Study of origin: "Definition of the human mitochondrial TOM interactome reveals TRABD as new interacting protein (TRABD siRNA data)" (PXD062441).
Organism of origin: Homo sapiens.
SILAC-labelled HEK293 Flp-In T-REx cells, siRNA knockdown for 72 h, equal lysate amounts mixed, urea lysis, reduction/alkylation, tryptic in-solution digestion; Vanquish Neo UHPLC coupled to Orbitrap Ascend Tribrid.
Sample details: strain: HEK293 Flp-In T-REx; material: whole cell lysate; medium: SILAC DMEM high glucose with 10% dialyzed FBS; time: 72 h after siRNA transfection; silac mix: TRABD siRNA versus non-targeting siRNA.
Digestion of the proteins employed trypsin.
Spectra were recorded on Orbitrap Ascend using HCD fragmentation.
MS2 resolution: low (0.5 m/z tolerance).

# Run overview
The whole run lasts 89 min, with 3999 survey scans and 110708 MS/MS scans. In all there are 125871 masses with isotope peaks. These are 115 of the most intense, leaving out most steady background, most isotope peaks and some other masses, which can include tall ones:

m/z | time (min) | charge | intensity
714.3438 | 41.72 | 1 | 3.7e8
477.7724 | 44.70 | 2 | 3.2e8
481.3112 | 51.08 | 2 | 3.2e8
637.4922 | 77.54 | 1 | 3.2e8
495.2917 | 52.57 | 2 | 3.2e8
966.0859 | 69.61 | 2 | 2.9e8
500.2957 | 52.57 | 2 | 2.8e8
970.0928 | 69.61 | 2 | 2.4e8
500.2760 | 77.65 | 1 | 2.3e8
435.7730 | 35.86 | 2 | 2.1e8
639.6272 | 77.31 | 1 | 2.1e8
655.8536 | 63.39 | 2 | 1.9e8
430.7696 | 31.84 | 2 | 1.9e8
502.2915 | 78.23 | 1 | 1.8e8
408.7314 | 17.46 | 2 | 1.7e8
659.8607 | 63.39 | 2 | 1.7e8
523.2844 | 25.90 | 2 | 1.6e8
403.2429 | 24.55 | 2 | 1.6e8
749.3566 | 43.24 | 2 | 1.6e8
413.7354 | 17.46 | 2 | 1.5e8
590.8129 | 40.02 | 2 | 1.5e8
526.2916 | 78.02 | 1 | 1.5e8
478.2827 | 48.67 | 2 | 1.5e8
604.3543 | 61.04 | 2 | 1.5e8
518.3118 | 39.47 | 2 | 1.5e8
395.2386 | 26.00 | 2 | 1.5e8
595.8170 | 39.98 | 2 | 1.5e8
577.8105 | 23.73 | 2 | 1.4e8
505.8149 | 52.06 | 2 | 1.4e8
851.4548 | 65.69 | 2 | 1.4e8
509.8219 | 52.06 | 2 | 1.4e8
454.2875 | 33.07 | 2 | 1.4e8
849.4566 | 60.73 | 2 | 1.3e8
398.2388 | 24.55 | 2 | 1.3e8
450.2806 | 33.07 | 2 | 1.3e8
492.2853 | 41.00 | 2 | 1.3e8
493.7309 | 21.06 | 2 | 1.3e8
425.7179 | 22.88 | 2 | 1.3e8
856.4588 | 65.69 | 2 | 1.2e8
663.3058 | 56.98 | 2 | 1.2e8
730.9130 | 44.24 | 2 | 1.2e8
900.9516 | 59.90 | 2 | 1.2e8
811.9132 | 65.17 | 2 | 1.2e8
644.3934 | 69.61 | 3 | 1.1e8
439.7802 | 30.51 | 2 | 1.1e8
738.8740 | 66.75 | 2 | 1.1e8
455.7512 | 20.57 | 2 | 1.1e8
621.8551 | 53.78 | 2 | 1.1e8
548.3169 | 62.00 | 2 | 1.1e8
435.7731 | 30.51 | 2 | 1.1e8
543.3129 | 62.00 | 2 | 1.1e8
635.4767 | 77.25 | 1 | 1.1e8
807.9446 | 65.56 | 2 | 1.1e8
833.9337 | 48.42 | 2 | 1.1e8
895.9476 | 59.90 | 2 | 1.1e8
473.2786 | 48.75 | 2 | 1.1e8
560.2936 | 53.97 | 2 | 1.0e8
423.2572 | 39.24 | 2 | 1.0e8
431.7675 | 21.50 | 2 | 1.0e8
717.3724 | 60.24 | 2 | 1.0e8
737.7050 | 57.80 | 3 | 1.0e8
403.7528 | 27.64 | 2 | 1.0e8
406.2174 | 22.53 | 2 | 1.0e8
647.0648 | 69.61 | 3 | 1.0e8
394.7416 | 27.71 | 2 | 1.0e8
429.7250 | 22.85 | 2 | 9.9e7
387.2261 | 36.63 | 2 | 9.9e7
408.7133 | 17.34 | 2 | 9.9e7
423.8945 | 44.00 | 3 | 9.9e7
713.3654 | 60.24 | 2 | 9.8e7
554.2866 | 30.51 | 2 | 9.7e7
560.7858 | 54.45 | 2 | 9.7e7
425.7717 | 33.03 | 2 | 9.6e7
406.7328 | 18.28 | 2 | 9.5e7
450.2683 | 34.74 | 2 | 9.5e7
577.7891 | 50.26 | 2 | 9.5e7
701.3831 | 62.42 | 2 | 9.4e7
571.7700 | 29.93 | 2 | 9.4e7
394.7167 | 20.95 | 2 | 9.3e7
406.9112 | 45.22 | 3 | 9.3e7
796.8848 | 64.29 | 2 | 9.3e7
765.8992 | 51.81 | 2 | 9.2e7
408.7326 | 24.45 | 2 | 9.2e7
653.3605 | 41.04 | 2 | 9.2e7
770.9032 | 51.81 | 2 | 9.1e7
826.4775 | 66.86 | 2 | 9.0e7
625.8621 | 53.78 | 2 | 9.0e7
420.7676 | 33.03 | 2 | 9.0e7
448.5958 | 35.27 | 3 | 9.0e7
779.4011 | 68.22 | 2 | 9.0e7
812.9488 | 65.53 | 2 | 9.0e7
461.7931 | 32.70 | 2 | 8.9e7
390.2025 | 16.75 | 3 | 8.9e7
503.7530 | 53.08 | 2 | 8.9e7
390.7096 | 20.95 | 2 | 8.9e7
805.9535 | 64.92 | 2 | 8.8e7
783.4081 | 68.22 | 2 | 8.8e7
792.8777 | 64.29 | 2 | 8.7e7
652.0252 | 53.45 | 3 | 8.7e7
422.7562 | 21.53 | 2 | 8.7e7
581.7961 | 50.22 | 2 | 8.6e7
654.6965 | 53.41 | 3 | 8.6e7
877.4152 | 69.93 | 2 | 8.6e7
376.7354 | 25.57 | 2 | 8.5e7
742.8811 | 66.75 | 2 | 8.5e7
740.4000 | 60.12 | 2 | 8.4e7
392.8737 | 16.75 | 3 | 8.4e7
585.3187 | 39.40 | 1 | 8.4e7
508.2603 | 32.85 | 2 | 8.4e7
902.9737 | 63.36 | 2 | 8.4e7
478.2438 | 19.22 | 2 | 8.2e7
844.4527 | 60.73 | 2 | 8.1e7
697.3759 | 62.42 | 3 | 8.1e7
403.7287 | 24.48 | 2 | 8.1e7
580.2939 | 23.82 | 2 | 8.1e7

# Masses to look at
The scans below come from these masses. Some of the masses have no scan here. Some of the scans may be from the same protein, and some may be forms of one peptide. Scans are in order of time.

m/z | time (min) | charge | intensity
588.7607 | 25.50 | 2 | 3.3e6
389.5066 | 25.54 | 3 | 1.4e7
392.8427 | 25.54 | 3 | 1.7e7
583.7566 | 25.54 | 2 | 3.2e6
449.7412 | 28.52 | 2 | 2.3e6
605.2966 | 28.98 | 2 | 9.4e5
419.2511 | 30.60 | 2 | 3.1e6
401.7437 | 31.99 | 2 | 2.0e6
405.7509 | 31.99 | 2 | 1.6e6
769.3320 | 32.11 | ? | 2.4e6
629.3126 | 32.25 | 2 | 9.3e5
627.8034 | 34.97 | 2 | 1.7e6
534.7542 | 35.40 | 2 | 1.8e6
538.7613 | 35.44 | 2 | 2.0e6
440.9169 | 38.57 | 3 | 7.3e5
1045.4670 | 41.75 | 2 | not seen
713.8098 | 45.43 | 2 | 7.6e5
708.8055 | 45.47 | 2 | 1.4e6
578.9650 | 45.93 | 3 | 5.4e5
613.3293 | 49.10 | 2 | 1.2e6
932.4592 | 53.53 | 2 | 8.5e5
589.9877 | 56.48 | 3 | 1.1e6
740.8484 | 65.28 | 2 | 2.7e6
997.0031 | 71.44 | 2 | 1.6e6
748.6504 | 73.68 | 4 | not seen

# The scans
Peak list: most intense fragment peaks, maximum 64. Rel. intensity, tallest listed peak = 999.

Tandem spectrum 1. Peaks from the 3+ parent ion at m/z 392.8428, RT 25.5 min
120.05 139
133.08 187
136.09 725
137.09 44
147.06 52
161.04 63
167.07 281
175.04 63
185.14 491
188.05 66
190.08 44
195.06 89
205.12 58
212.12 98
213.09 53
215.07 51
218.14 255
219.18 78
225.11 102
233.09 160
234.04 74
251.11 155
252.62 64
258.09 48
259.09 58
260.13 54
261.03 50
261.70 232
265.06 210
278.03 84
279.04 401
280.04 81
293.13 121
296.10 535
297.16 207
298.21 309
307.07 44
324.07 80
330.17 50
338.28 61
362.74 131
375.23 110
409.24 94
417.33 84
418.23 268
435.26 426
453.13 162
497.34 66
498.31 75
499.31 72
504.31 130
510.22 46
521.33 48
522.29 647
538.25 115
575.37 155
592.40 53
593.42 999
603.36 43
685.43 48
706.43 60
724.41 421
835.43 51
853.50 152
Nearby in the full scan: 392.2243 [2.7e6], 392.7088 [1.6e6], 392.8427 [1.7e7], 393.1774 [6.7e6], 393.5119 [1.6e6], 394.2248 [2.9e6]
Fragment assignments: a1 133.08 | Imm-Y 136.09 | y1-H2O 167.07 | y1 185.14 | y3(2+) 218.14 | y4(2+) 261.70 | a2 296.10 | y2 298.21 | b2 324.07 | y6(2+) or b6-H2O(2+) 362.74 | y3-H2O 417.33 | y3-NH3 or y7-H2O(2+) 418.23 | y3 435.26 | b3 453.13 | y4-H2O 504.31 | y4 522.29 | y5-H2O 575.37 | y5 593.42 | y6 724.41 | y7-H2O 835.43 | y7 853.50
Possible sequences:
1. C(+57.02)YEMASHLR(+10.01) [0.99]

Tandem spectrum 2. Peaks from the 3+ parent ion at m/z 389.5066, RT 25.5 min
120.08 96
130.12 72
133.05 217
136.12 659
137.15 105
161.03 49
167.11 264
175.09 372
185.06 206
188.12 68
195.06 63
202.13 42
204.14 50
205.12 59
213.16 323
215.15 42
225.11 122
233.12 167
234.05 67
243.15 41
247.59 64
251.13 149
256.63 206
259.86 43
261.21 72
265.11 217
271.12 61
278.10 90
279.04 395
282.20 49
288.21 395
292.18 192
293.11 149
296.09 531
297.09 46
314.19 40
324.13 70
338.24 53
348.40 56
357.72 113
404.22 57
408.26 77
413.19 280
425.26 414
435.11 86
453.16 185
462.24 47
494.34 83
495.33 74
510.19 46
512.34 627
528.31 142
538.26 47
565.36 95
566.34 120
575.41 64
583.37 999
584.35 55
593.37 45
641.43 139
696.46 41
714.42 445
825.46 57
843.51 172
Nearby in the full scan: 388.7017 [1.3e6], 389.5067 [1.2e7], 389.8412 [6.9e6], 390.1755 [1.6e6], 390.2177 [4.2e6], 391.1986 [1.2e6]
Against scan 1, this peptide measures about 10.01 Da lighter. Shared peaks include scan 1's b2 and b3. Shifted by that mass, divided by the ion's charge: scan 1's y1 to 175.09, y2 to 288.21, y3 to 425.26, y3(2+) to 213.16, y4 to 512.34.
Fragment assignments: a1 133.05 | Imm-Y 136.12 | y1 175.09 | y3(2+) 213.16 | y4(2+) 256.63 | y2 288.21 | y5(2+) 292.18 | a2 296.09 | b2 324.13 | y6(2+) 357.72 | y3-NH3 408.26 | y7-H2O(2+) 413.19 | y3 425.26 | b3-H2O 435.11 | b3 453.16 | y4-H2O 494.34 | y4 512.34 | y5-H2O 565.36 | y5-NH3 566.34 | y5 583.37 | y6 714.42 | y7-H2O 825.46 | y7 843.51
Possible sequences:
1. C(+57.02)YEMASHLR [0.99]

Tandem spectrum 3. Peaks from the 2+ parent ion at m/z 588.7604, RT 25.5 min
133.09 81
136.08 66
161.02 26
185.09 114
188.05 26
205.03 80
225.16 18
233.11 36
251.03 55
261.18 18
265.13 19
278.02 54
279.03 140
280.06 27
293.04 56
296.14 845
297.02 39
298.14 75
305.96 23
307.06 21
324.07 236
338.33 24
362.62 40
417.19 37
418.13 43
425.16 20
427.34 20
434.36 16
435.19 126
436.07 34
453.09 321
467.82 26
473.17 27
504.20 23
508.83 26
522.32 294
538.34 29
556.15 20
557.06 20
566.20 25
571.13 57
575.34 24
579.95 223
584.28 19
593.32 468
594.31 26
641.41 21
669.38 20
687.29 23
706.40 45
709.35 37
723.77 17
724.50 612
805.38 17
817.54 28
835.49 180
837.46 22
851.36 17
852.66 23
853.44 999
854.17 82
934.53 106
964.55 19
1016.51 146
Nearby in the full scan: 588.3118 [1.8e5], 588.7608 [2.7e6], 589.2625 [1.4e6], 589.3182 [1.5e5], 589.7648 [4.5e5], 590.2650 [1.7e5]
Same neutral mass as scan 1, at another charge and at about the same time. Shared peaks include scan 1's b3, y1, y2, y3, y4, y5, y6 and y7.
Fragment assignments: a1 133.09 | Imm-Y 136.08 | y1 185.09 | a2 296.14 | y2 298.14 | b2 324.07 | y6(2+) 362.62 | y3-H2O 417.19 | a3 425.16 | y3 435.19 | b3 453.09 | y4-H2O 504.20 | y8(2+) 508.83 | y4 522.32 | b4-H2O 566.20 | y5-H2O 575.34 | precursor-H2O(2+) 579.95 | y5 593.32 | y5 iso1 594.31 | y6-H2O 706.40 | y6 724.50 | y7 853.44 | y8 1016.51
Possible sequences:
1. C(+57.02)YEMASHLR(+10.01) [0.99]

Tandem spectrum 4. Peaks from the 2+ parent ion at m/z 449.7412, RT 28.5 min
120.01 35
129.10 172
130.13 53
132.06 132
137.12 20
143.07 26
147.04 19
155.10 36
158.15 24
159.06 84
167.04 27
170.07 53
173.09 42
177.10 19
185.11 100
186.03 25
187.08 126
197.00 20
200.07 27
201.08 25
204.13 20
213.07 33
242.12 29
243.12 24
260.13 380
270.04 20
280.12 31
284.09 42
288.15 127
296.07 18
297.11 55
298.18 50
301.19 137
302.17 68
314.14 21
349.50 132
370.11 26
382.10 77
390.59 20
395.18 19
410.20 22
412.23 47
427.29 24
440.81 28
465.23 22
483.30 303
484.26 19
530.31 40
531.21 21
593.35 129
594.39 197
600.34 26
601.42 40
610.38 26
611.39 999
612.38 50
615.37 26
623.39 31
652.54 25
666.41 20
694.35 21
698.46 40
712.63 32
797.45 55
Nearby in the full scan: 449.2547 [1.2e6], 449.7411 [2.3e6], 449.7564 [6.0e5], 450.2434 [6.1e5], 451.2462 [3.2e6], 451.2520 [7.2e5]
Fragment assignments: Imm-W 159.06 | y1 185.11 | y4(2+) 242.12 | a2 260.13 | b2-H2O 270.04 | b2 288.15 | y2 298.18 | y3 412.23 | y4 483.30 | y4 iso1 484.26 | y5-H2O 593.35 | y5-NH3 594.39 | b5 601.42 | y5 611.39 | y5 iso1 612.38 | y6 797.45
Possible sequences:
1. TWQANLR(+10.01) [0.99]

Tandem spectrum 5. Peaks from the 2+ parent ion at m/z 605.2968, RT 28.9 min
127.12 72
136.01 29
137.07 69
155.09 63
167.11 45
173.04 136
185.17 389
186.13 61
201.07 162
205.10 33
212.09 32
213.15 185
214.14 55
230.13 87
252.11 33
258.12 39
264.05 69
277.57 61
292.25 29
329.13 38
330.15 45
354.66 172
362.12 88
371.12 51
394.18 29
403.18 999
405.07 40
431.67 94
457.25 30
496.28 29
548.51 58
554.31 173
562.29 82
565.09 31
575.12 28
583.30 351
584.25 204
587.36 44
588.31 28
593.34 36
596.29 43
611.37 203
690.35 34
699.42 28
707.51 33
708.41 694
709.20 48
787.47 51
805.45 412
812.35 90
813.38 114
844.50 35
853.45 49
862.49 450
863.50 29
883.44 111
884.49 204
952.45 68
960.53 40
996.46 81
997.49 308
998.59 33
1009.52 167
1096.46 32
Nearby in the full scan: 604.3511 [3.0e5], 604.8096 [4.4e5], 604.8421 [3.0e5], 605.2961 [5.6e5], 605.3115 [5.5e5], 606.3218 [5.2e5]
Fragment assignments: y1-H2O 167.11 | a2 173.04 | y1 185.17 | b2 201.07 | y3 329.13 | b3-H2O 330.15 | y8(2+) 354.66 | y9(2+) 403.18 | b4 405.07 | y10(2+) 431.67 | y5 457.25 | y6 554.31 | y7-H2O 593.34 | precursor-H2O(2+) 596.29 | y7 611.37 | y8-H2O 690.35 | y8 708.41 | y9-H2O 787.47 | y9 805.45 | y10-H2O 844.50 | a10 853.45 | y10 862.49 | a12 997.49 | y11 1009.52
Possible sequences:
1. AEFGPPGPGAGSR(+10.01) [0.99]

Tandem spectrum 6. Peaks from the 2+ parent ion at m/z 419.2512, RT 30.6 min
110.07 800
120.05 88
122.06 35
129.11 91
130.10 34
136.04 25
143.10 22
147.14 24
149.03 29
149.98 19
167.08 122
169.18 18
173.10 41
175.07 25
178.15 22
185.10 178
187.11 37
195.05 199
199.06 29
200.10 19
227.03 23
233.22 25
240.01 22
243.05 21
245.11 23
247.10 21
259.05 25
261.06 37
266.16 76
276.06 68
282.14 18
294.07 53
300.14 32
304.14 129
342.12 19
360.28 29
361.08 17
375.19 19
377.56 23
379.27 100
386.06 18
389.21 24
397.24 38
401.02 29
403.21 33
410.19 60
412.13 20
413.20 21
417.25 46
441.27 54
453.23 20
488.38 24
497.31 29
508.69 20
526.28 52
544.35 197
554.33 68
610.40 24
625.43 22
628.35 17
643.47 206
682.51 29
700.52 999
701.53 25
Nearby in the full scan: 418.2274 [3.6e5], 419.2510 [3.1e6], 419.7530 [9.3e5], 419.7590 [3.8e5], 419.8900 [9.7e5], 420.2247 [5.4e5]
Fragment assignments: Imm-F 120.05 | a2 or y1-H2O 167.08 | y1 185.10 | b2 195.05 | b3-H2O 276.06 | b3 294.07 | y3-H2O 379.27 | y3 397.24 | a4 413.20 | b4 441.27 | y4 544.35 | b5 554.33 | y5 643.47 | y6 700.52 | y6 iso1 701.53
Possible sequences:
1. HGVFLVR(+10.01) [0.99]

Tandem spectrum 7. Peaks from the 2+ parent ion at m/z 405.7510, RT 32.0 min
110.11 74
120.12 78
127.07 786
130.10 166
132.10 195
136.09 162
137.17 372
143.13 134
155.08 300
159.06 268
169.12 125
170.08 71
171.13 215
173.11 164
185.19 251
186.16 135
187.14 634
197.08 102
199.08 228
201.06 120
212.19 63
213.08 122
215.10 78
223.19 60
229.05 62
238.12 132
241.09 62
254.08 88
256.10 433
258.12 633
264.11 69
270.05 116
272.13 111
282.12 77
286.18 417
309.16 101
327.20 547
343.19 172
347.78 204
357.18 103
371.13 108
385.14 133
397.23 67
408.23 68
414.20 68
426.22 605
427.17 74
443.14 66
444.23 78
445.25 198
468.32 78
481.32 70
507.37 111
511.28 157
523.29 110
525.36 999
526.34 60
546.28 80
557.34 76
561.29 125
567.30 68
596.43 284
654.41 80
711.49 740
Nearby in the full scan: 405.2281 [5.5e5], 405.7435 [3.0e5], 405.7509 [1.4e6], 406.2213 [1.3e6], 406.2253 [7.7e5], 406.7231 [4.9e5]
Fragment assignments: y1-H2O 137.17 | y1 155.08 | Imm-W 159.06 | y2-H2O 238.12 | y2 256.10 | a2 258.12 | b2 286.18 | y3-H2O 309.16 | y3 327.20 | a3 357.18 | b3 385.14 | y4-H2O 408.23 | y4 426.22 | y4 iso1 427.17 | y5-H2O 507.37 | y5 525.36 | y5 iso1 526.34 | y6 711.49
Possible sequences:
1. VWVVATK(+8.01) [0.99]

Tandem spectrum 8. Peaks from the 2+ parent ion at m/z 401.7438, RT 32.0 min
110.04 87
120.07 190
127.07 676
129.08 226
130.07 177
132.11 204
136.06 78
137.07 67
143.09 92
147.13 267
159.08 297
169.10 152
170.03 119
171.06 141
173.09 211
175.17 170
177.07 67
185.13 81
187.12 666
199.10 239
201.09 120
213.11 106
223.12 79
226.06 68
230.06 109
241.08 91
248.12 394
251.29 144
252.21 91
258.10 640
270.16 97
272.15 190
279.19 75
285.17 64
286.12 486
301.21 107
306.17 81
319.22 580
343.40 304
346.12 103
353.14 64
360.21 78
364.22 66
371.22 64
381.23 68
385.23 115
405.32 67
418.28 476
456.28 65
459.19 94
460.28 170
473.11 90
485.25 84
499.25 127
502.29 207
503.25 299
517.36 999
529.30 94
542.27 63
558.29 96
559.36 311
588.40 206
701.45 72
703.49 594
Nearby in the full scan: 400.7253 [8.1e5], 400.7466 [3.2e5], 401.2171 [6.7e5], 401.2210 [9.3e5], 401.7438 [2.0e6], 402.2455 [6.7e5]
Compared with scan 7, this peptide measures about 8.01 Da lighter. Shared peaks include that scan's b2 and b3. Shifted by that mass: that scan's y1 to 147.13, y2 to 248.12, y3 to 319.22, y4 to 418.28, y5 to 517.36.
Fragment assignments: y1-H2O 129.08 | y1 147.13 | Imm-W 159.08 | y2 248.12 | a2 258.10 | b2 286.12 | y3-H2O 301.21 | y3 319.22 | b3 385.23 | y4 418.28 | a4 456.28 | y5 517.36 | y6 703.49
Possible sequences:
1. VWVVATK [0.99]

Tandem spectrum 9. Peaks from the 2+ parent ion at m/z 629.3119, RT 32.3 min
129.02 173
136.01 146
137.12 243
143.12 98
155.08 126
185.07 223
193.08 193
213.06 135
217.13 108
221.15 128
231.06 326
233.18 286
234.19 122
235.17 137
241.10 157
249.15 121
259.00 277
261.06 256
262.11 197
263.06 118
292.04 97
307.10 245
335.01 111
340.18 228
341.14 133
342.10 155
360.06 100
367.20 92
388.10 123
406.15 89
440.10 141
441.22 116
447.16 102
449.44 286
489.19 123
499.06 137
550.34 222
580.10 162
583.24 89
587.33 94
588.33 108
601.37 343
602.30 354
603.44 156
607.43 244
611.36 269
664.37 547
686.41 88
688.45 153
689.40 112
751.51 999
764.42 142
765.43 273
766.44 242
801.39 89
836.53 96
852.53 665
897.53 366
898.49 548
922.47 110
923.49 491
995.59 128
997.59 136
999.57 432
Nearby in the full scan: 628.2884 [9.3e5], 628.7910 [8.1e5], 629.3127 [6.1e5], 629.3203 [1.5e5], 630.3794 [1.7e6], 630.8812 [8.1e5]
Fragment assignments: y1-H2O 137.12 | y1 155.08 | a2 231.06 | b2-H2O 241.10 | b2 259.00 | y3 340.18 | b3-H2O 388.10 | b3 406.15 | b4-H2O 489.19 | y5 550.34 | y6 607.43 | y7 664.37 | y8 751.51 | y9 852.53 | y10 999.57
Possible sequences:
1. EEFTSGGPLGQK(+8.01) [0.99]

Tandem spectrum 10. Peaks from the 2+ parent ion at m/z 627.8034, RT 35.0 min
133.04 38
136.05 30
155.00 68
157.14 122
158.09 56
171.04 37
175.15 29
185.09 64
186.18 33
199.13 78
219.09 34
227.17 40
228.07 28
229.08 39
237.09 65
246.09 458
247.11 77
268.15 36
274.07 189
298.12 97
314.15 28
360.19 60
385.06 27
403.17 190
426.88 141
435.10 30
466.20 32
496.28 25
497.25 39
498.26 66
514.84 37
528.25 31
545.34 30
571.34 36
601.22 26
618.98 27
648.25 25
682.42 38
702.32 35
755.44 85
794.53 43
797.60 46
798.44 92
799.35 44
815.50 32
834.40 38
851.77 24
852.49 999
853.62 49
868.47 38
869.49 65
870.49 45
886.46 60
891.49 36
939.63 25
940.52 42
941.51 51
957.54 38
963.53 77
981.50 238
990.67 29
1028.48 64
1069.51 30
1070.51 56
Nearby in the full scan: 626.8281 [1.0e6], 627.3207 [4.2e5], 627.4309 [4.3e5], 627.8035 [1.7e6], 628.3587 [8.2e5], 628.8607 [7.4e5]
Fragment assignments: a1 133.04 | y1 185.09 | a2 246.09 | b2 274.07 | y2 298.12 | b3-H2O 385.06 | b3 403.17 | y8(2+) 426.88 | y4 498.26 | a5 601.22 | y7 755.44 | y8-H2O 834.40 | y8 852.49 | y8 iso1 853.62 | b9 957.54 | y9-H2O 963.53 | y9 981.50 | b10 1070.51
Possible sequences:
1. C(+57.02)LEPEGAAELR(+10.01) [0.99]

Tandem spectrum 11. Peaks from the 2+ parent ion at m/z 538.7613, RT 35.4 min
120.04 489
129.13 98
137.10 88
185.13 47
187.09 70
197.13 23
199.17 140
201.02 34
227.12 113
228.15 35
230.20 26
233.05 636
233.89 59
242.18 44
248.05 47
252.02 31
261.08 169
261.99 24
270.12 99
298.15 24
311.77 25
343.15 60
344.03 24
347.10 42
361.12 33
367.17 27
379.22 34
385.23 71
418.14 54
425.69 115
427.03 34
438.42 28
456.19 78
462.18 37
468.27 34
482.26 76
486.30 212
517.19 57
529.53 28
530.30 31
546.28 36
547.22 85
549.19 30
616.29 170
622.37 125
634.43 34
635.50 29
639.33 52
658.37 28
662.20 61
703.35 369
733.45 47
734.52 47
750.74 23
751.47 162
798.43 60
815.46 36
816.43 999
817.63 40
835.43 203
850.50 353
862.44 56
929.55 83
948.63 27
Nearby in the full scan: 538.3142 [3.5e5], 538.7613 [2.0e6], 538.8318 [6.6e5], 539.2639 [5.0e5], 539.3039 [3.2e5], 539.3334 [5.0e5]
Fragment assignments: y1-H2O 137.10 | a2 233.05 | b2 261.08 | y2 270.12 | y3-H2O 367.17 | y3 385.23 | y5 616.29 | y6 703.35 | y7-H2O 798.43 | y7 816.43 | y8 929.55
Possible sequences:
1. FILSC(+57.02)ADDK(+8.01) [0.99]

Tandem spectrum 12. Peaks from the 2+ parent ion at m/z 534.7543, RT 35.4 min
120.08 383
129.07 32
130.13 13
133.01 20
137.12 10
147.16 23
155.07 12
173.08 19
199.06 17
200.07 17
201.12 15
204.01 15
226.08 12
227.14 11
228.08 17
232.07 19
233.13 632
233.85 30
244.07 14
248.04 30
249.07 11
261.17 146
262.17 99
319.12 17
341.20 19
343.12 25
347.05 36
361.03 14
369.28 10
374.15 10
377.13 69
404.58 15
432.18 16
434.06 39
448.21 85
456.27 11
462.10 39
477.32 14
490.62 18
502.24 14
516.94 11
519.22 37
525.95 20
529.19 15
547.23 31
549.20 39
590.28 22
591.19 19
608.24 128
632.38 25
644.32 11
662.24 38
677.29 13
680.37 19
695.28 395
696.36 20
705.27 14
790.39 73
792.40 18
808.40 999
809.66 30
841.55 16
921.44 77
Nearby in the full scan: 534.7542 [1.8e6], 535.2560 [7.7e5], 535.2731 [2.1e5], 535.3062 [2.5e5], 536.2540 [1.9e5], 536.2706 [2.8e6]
Against scan 11, the neutral mass is about 8.01 Da lighter. The peaks in common include scan 11's b2. Moved by the same mass: scan 11's y2 to 262.17, y3 to 377.13, y5 to 608.24, y6 to 695.28, y7 to 808.40.
Fragment assignments: y1-H2O 129.07 | y1 147.16 | a2 233.13 | b2 261.17 | y2 262.17 | y3 377.13 | y4 448.21 | y5-H2O 590.28 | y5 608.24 | y6 695.28 | y6 iso1 696.36 | y7-H2O 790.39 | y7 808.40 | y8 921.44
Possible sequences:
1. FILSC(+57.02)ADDK [0.99]

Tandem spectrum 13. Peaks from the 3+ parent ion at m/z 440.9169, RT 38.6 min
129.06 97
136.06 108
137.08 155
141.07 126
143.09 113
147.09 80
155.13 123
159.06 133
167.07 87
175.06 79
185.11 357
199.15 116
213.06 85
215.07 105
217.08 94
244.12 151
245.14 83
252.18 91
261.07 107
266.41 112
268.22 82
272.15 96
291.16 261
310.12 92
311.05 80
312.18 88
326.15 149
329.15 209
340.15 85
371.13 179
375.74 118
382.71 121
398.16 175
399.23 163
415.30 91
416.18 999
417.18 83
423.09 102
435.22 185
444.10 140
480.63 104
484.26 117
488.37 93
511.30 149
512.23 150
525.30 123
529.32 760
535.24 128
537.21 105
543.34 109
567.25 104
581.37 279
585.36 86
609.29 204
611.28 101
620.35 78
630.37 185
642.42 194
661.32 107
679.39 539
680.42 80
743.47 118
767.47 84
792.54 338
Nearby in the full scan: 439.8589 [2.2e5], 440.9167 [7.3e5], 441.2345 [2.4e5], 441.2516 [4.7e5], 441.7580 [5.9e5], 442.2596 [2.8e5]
Fragment assignments: b3(2+) 141.07 | y1 185.11 | y2 272.15 | y3-NH3 312.18 | y3 329.15 | b7(2+) 340.15 | y4-H2O 398.16 | y4 416.18 | y4 iso1 417.18 | b5 435.22 | y5-H2O 511.30 | b11(2+) 525.30 | y5 529.32 | y6 642.42 | b7-H2O 661.32 | b7 679.39 | b7 iso1 680.42 | b8 792.54
Possible sequences:
1. SGK(+8.01)PGPFLLSGSR(+10.01) [0.99]

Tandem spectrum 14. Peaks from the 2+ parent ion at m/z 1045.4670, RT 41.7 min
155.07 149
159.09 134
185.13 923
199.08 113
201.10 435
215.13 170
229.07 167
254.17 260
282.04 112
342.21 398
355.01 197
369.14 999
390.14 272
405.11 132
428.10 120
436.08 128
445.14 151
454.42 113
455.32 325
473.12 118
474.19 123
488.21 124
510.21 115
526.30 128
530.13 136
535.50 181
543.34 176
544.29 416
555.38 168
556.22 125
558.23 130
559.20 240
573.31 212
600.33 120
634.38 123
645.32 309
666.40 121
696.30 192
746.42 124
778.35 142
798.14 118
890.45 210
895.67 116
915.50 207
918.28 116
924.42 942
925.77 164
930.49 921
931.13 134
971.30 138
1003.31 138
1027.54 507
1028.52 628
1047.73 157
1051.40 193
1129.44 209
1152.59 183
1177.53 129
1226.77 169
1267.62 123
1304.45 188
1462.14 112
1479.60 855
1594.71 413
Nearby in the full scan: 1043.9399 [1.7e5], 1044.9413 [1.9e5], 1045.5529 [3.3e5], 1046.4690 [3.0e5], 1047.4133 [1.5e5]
Fragment assignments: y1 155.07 | a2 215.13 | a4 369.14 | y4-H2O 526.30 | y4 544.29 | y10(2+) 634.38 | y5 645.32 | y16-H2O(2+) 915.50 | y16(2+) 924.42 | y8 1051.40 | y9 1152.59 | y10 1267.62 | y12 1479.60 | y13 1594.71
Possible sequences:
1. IEPGVDPDDTYNETPYEK(+8.01) [0.99]

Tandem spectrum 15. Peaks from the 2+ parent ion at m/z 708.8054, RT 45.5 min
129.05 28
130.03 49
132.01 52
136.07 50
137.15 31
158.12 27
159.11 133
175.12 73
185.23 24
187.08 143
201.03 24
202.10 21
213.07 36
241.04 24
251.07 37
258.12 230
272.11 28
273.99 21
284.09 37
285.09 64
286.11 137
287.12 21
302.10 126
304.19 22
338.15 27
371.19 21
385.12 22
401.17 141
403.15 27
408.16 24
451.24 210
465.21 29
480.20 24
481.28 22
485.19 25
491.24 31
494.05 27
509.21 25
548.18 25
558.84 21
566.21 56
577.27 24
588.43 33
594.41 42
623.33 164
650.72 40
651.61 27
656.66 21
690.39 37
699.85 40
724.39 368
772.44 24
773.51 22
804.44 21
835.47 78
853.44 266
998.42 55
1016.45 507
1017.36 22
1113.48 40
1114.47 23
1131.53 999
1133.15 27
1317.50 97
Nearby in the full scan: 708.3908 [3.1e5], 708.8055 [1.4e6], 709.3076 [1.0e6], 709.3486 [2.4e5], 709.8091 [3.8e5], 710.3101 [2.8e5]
Fragment assignments: Imm-Y 136.07 | y1-NH3 158.12 | Imm-W 159.11 | y1 175.12 | a2 258.12 | b2 286.11 | y2 304.19 | b3 401.17 | y3 451.24 | y4-H2O 548.18 | y5 623.33 | precursor-H2O(2+) 699.85 | y6 724.39 | y7-H2O 835.47 | y7 853.44 | y8-H2O 998.42 | y8 1016.45 | y8 iso1 1017.36 | y9 1131.53 | y10 1317.50
Possible sequences:
1. VWDYETGDFER [0.99]

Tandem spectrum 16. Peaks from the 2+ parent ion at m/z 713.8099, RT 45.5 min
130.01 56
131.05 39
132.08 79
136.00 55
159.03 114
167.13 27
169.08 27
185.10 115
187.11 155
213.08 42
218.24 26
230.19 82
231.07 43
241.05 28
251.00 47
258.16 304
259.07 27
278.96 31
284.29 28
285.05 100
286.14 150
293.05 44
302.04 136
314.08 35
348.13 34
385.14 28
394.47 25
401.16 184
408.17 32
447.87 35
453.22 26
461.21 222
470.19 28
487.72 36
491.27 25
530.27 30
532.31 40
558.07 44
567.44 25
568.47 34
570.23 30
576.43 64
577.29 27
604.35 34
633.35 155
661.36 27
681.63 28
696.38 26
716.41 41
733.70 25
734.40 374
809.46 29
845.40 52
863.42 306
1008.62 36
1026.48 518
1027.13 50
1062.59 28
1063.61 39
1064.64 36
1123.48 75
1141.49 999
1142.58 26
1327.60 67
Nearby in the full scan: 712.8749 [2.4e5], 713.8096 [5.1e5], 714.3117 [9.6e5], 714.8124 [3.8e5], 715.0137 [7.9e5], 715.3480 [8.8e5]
Against scan 15, this peptide measures about 10.01 Da heavier. The peaks in common include scan 15's b2 and b3. Shifted by that mass: scan 15's y1 to 185.10, y2 to 314.08, y3 to 461.21, y5 to 633.35, y6 to 734.40.
Fragment assignments: Imm-Y 136.00 | Imm-W 159.03 | y1-H2O 167.13 | y1 185.10 | a2 258.16 | b2 286.14 | y2 314.08 | b3 401.16 | y3 461.21 | y4 576.43 | y4 iso1 577.29 | y5 633.35 | y6-H2O 716.41 | y6 734.40 | y7-H2O 845.40 | y7 863.42 | y8 1026.48 | y9-H2O 1123.48 | y9 1141.49 | y9 iso1 1142.58 | y10 1327.60
Possible sequences:
1. VWDYETGDFER(+10.01) [0.99]

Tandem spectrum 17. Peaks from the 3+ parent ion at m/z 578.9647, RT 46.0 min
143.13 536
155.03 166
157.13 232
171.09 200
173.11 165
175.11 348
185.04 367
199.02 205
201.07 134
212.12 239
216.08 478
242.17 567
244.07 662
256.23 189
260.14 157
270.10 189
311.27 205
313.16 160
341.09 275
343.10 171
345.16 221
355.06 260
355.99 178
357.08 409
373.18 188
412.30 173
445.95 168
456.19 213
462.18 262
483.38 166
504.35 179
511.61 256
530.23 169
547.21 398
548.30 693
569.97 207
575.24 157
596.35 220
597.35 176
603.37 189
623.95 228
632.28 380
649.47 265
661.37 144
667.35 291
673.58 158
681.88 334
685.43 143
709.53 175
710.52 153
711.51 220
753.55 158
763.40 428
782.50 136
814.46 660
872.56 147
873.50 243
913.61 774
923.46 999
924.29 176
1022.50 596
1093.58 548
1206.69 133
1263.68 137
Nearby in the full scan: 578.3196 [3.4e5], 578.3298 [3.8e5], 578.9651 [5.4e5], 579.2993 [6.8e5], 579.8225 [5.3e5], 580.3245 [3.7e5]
Fragment assignments: a2 175.11 | y1 185.04 | b3-H2O 242.17 | b3 260.14 | b8(2+) 357.08 | b4 373.18 | y8(2+) or y14(3+) 511.61 | y9(2+) 547.21 | y4 548.30 | y11(2+) 632.28 | y5 649.47 | y12(2+) 681.88 | b14(2+) 711.51 | y6 763.40 | y7 923.46 | y7 iso1 924.29 | y8 1022.50 | y9 1093.58 | y10 1206.69 | y11 1263.68
Possible sequences:
1. TTGLVGLAVC(+57.02)NTPHER(+10.01) [0.99]

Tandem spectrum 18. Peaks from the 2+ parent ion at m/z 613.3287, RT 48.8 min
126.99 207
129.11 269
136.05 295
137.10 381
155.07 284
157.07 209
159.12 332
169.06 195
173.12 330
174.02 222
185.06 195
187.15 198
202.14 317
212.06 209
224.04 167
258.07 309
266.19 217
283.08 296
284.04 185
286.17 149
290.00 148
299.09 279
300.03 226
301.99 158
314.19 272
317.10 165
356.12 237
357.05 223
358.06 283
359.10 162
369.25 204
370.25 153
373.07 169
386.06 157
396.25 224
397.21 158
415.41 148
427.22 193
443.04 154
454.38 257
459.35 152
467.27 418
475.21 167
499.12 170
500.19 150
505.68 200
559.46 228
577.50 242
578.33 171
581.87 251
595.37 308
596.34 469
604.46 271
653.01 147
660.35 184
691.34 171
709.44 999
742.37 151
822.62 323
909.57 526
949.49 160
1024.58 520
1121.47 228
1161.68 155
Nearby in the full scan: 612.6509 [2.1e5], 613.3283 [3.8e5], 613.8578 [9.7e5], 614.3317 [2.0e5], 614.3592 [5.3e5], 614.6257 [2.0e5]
Fragment assignments: y1-H2O 137.10 | y1 155.07 | b2-NH3 185.06 | b2 202.14 | y2-NH3 266.19 | y2 283.08 | b3-H2O 299.09 | b3 317.10 | b4-H2O 386.06 | y3 396.25 | y4 467.27 | b5-H2O 499.12 | y5 596.34 | precursor-H2O(2+) 604.46 | y6 709.44 | b7-NH3 742.37 | y7 822.62 | y8 909.57 | y9 1024.58
Possible sequences:
1. NSDSILEAIQK(+8.01) [0.99]

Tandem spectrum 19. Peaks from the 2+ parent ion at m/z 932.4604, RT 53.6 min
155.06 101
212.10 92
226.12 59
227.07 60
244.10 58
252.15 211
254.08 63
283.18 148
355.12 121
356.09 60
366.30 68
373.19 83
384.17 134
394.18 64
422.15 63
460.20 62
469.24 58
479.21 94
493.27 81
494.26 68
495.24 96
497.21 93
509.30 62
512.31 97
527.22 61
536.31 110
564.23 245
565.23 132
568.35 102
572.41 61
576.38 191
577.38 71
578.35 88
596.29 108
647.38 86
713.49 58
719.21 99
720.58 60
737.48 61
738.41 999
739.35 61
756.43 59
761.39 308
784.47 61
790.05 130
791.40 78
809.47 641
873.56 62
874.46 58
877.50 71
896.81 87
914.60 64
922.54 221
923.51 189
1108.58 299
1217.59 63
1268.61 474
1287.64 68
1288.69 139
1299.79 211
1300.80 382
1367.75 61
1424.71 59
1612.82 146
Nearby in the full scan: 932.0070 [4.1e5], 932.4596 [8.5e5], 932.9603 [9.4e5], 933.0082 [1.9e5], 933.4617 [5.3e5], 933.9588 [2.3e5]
Fragment assignments: y1 155.06 | y2 212.10 | y3 283.18 | y4-H2O 366.30 | y4 384.17 | b5-H2O 422.15 | a6 469.24 | b6-H2O 479.21 | y5-NH3 495.24 | b6 497.21 | y5 512.31 | a7 568.35 | b7-H2O 578.35 | b7 596.29 | y7 738.41 | y7 iso1 739.35 | b8 756.43 | y14(2+) 761.39 | y15(2+) 790.05 | y8-H2O 791.40 | y8 809.47 | y9 922.54 | y10 1108.58 | y11 1268.61 | y12 1367.75 | y13 1424.71
Possible sequences:
1. VGEGPGVC(+57.02)WLAPEQTAGK(+8.01) [0.99]

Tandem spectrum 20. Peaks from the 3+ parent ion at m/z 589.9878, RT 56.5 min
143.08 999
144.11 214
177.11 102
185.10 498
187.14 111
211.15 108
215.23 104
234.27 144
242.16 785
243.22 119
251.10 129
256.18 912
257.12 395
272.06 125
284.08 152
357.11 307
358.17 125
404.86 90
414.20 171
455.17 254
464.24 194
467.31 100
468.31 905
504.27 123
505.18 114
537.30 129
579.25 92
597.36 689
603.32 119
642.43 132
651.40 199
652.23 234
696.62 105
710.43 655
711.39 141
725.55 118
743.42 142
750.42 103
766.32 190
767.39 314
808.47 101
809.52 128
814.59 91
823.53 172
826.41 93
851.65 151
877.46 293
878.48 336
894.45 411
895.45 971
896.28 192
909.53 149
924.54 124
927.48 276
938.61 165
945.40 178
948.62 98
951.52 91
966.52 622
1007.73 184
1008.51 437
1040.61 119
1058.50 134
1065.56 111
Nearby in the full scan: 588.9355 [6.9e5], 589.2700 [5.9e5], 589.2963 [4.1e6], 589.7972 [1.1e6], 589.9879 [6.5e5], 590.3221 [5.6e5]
Fragment assignments: y1 185.10 | b2 251.10 | y2 272.06 | b3 414.20 | y4 468.31 | y5-H2O 579.25 | y5 597.36 | b5 642.43 | y6 710.43 | y6 iso1 711.39 | b6 743.42 | y7 823.53 | y8 924.54 | b8-H2O 927.48 | b8 945.40 | b9-H2O 1040.61 | b9 1058.50
Possible sequences:
1. IHYLDTTTLIEPVSR(+10.01) [0.99]

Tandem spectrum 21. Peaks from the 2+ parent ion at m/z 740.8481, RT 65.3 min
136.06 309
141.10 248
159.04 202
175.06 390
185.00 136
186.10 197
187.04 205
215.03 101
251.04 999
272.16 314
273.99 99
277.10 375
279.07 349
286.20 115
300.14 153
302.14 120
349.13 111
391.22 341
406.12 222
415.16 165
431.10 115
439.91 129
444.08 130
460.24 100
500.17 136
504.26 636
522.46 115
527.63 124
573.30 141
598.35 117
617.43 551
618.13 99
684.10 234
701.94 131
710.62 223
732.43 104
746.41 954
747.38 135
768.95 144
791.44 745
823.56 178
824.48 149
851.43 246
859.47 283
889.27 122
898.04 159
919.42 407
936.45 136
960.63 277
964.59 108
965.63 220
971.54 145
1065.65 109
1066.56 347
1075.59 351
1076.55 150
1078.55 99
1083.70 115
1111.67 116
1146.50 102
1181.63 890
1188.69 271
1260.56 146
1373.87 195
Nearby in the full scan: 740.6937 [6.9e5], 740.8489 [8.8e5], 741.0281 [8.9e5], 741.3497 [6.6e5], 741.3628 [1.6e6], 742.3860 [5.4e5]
Fragment assignments: Imm-W 159.04 | y1 185.00 | a2 272.16 | b2 300.14 | b3 415.16 | y7(2+) 460.24 | y6 791.44 | y7 919.42 | y8 1066.56 | y9 1181.63
Possible sequences:
1. LWDFQGFEC(+57.02)IR(+10.01) [0.99]

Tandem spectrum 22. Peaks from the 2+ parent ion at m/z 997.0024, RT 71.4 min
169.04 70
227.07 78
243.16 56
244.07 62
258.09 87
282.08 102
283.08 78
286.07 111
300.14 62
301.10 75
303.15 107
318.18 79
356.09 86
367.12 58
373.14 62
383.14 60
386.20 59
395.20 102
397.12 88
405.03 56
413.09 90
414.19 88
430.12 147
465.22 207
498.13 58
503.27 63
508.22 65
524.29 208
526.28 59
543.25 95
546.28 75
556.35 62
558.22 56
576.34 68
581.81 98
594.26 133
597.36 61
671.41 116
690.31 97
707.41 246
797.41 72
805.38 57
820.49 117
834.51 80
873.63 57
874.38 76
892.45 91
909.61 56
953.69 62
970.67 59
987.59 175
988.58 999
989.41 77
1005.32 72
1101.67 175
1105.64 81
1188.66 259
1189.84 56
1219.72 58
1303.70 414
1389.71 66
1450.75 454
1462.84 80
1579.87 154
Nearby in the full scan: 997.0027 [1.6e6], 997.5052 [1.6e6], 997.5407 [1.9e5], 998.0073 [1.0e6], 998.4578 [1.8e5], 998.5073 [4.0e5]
Fragment assignments: a3 258.09 | b3 286.07 | y2-H2O 300.14 | y2-NH3 301.10 | y2 318.18 | a4 386.20 | b4-NH3 397.12 | b4 414.19 | y3 465.22 | b5-NH3 526.28 | b5 543.25 | y4-H2O 576.34 | y4 594.26 | b6 690.31 | y5 707.41 | b7 805.38 | y6 820.49 | y7-H2O 873.63 | b8-H2O 874.38 | b8 892.45 | y8-H2O 970.67 | y8 988.58 | y8 iso1 989.41 | b9 1005.32 | y9 1101.67 | y10 1188.66 | y10 iso1 1189.84 | y11 1303.70 | y12 1450.75 | y13 1579.87
Possible sequences:
1. IGDQEFDSLPALLEFYK(+8.01) [0.99]

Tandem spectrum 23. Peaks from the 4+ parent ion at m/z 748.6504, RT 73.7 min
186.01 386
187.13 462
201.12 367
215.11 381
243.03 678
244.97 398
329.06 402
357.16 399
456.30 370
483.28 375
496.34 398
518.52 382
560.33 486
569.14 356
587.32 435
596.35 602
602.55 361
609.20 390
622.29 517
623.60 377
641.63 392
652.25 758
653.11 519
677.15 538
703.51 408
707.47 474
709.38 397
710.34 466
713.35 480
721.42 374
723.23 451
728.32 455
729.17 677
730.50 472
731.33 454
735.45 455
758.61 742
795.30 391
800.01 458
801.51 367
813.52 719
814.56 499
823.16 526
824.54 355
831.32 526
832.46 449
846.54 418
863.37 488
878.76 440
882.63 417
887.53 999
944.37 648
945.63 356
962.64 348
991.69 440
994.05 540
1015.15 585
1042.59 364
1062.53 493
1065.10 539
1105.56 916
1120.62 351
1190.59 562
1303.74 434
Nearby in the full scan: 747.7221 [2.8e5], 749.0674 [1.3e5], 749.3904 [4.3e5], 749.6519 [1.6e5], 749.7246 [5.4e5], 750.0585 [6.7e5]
Fragment assignments: y4 483.28 | y5 596.35 | b5 622.29 | b6 735.45 | y13(2+) 758.61 | y14(2+) 823.16 | b7 863.37 | y15(2+) 887.53 | y9 1062.53 | y19(2+) 1065.10 | b10 1105.56 | y10 1190.59 | y11 1303.74
Possible sequences:
1. K(+8.01)LEDQLQGGQLEEVILQAEHELNLAR(+10.01) [0.99]

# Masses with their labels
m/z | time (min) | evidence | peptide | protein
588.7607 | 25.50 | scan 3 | C(+57.02)YEMASHLR(+10.01) | PFN1
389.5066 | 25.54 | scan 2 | C(+57.02)YEMASHLR | PFN1
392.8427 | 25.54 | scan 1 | C(+57.02)YEMASHLR(+10.01) | PFN1
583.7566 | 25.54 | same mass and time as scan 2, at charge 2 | C(+57.02)YEMASHLR | PFN1
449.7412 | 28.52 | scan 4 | TWQANLR(+10.01) | EIF4E
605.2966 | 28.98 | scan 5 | AEFGPPGPGAGSR(+10.01) | RNPEP
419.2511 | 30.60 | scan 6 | HGVFLVR(+10.01) | CRK (or a close relative)
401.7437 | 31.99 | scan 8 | VWVVATK | PAFAH1B1
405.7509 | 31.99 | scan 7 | VWVVATK(+8.01) | PAFAH1B1
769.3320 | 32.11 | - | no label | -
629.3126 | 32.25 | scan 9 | EEFTSGGPLGQK(+8.01) | PAFAH1B1
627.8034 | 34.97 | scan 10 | C(+57.02)LEPEGAAELR(+10.01) | RNPEP
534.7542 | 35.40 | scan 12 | FILSC(+57.02)ADDK | PAFAH1B1
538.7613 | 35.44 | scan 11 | FILSC(+57.02)ADDK(+8.01) | PAFAH1B1
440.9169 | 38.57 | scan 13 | SGK(+8.01)PGPFLLSGSR(+10.01) | PAFAH1B1
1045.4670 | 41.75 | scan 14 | IEPGVDPDDTYNETPYEK(+8.01) | RNPEP
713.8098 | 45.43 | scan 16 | VWDYETGDFER(+10.01) | PAFAH1B1
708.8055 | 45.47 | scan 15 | VWDYETGDFER | PAFAH1B1
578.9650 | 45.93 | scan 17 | TTGLVGLAVC(+57.02)NTPHER(+10.01) | NDUFA5
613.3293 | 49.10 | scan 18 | NSDSILEAIQK(+8.01) | NDUFV2
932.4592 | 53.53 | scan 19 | VGEGPGVC(+57.02)WLAPEQTAGK(+8.01) | RNPEP
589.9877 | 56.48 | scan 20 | IHYLDTTTLIEPVSR(+10.01) | CRK
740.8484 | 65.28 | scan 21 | LWDFQGFEC(+57.02)IR(+10.01) | PAFAH1B1
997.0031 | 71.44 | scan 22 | IGDQEFDSLPALLEFYK(+8.01) | CRK
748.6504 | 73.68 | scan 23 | K(+8.01)LEDQLQGGQLEEVILQAEHELNLAR(+10.01) | NDUFA5

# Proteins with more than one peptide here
- Scans 5, 10, 14 and 19: 4 peptides of Aminopeptidase B (RNPEP, Q9H4A4). These scans cover residues 45-57, 69-79, 144-161 and 399-416 of its 650 residues.
- Scans 6, 20 and 22: 3 peptides of Adapter molecule crk (CRK, P46108). These scans cover residues 32-38 and 89-120 of its 304 residues. 1 of the peptides could also come from a close relative.
- Scans 7, 8, 9, 11, 12, 13, 15, 16 and 21: 6 peptides of Platelet-activating factor acetylhydrolase IB subunit beta (PAFAH1B1, P43034). These scans cover residues 77-88, 134-144, 176-186, 260-266, 304-316 and 352-360 of its 410 residues.
- Scans 17 and 23: 2 peptides of NADH dehydrogenase [ubiquinone] 1 alpha subcomplex subunit 5 (NDUFA5, Q16718). These scans cover residues 8-23 and 67-92 of its 116 residues.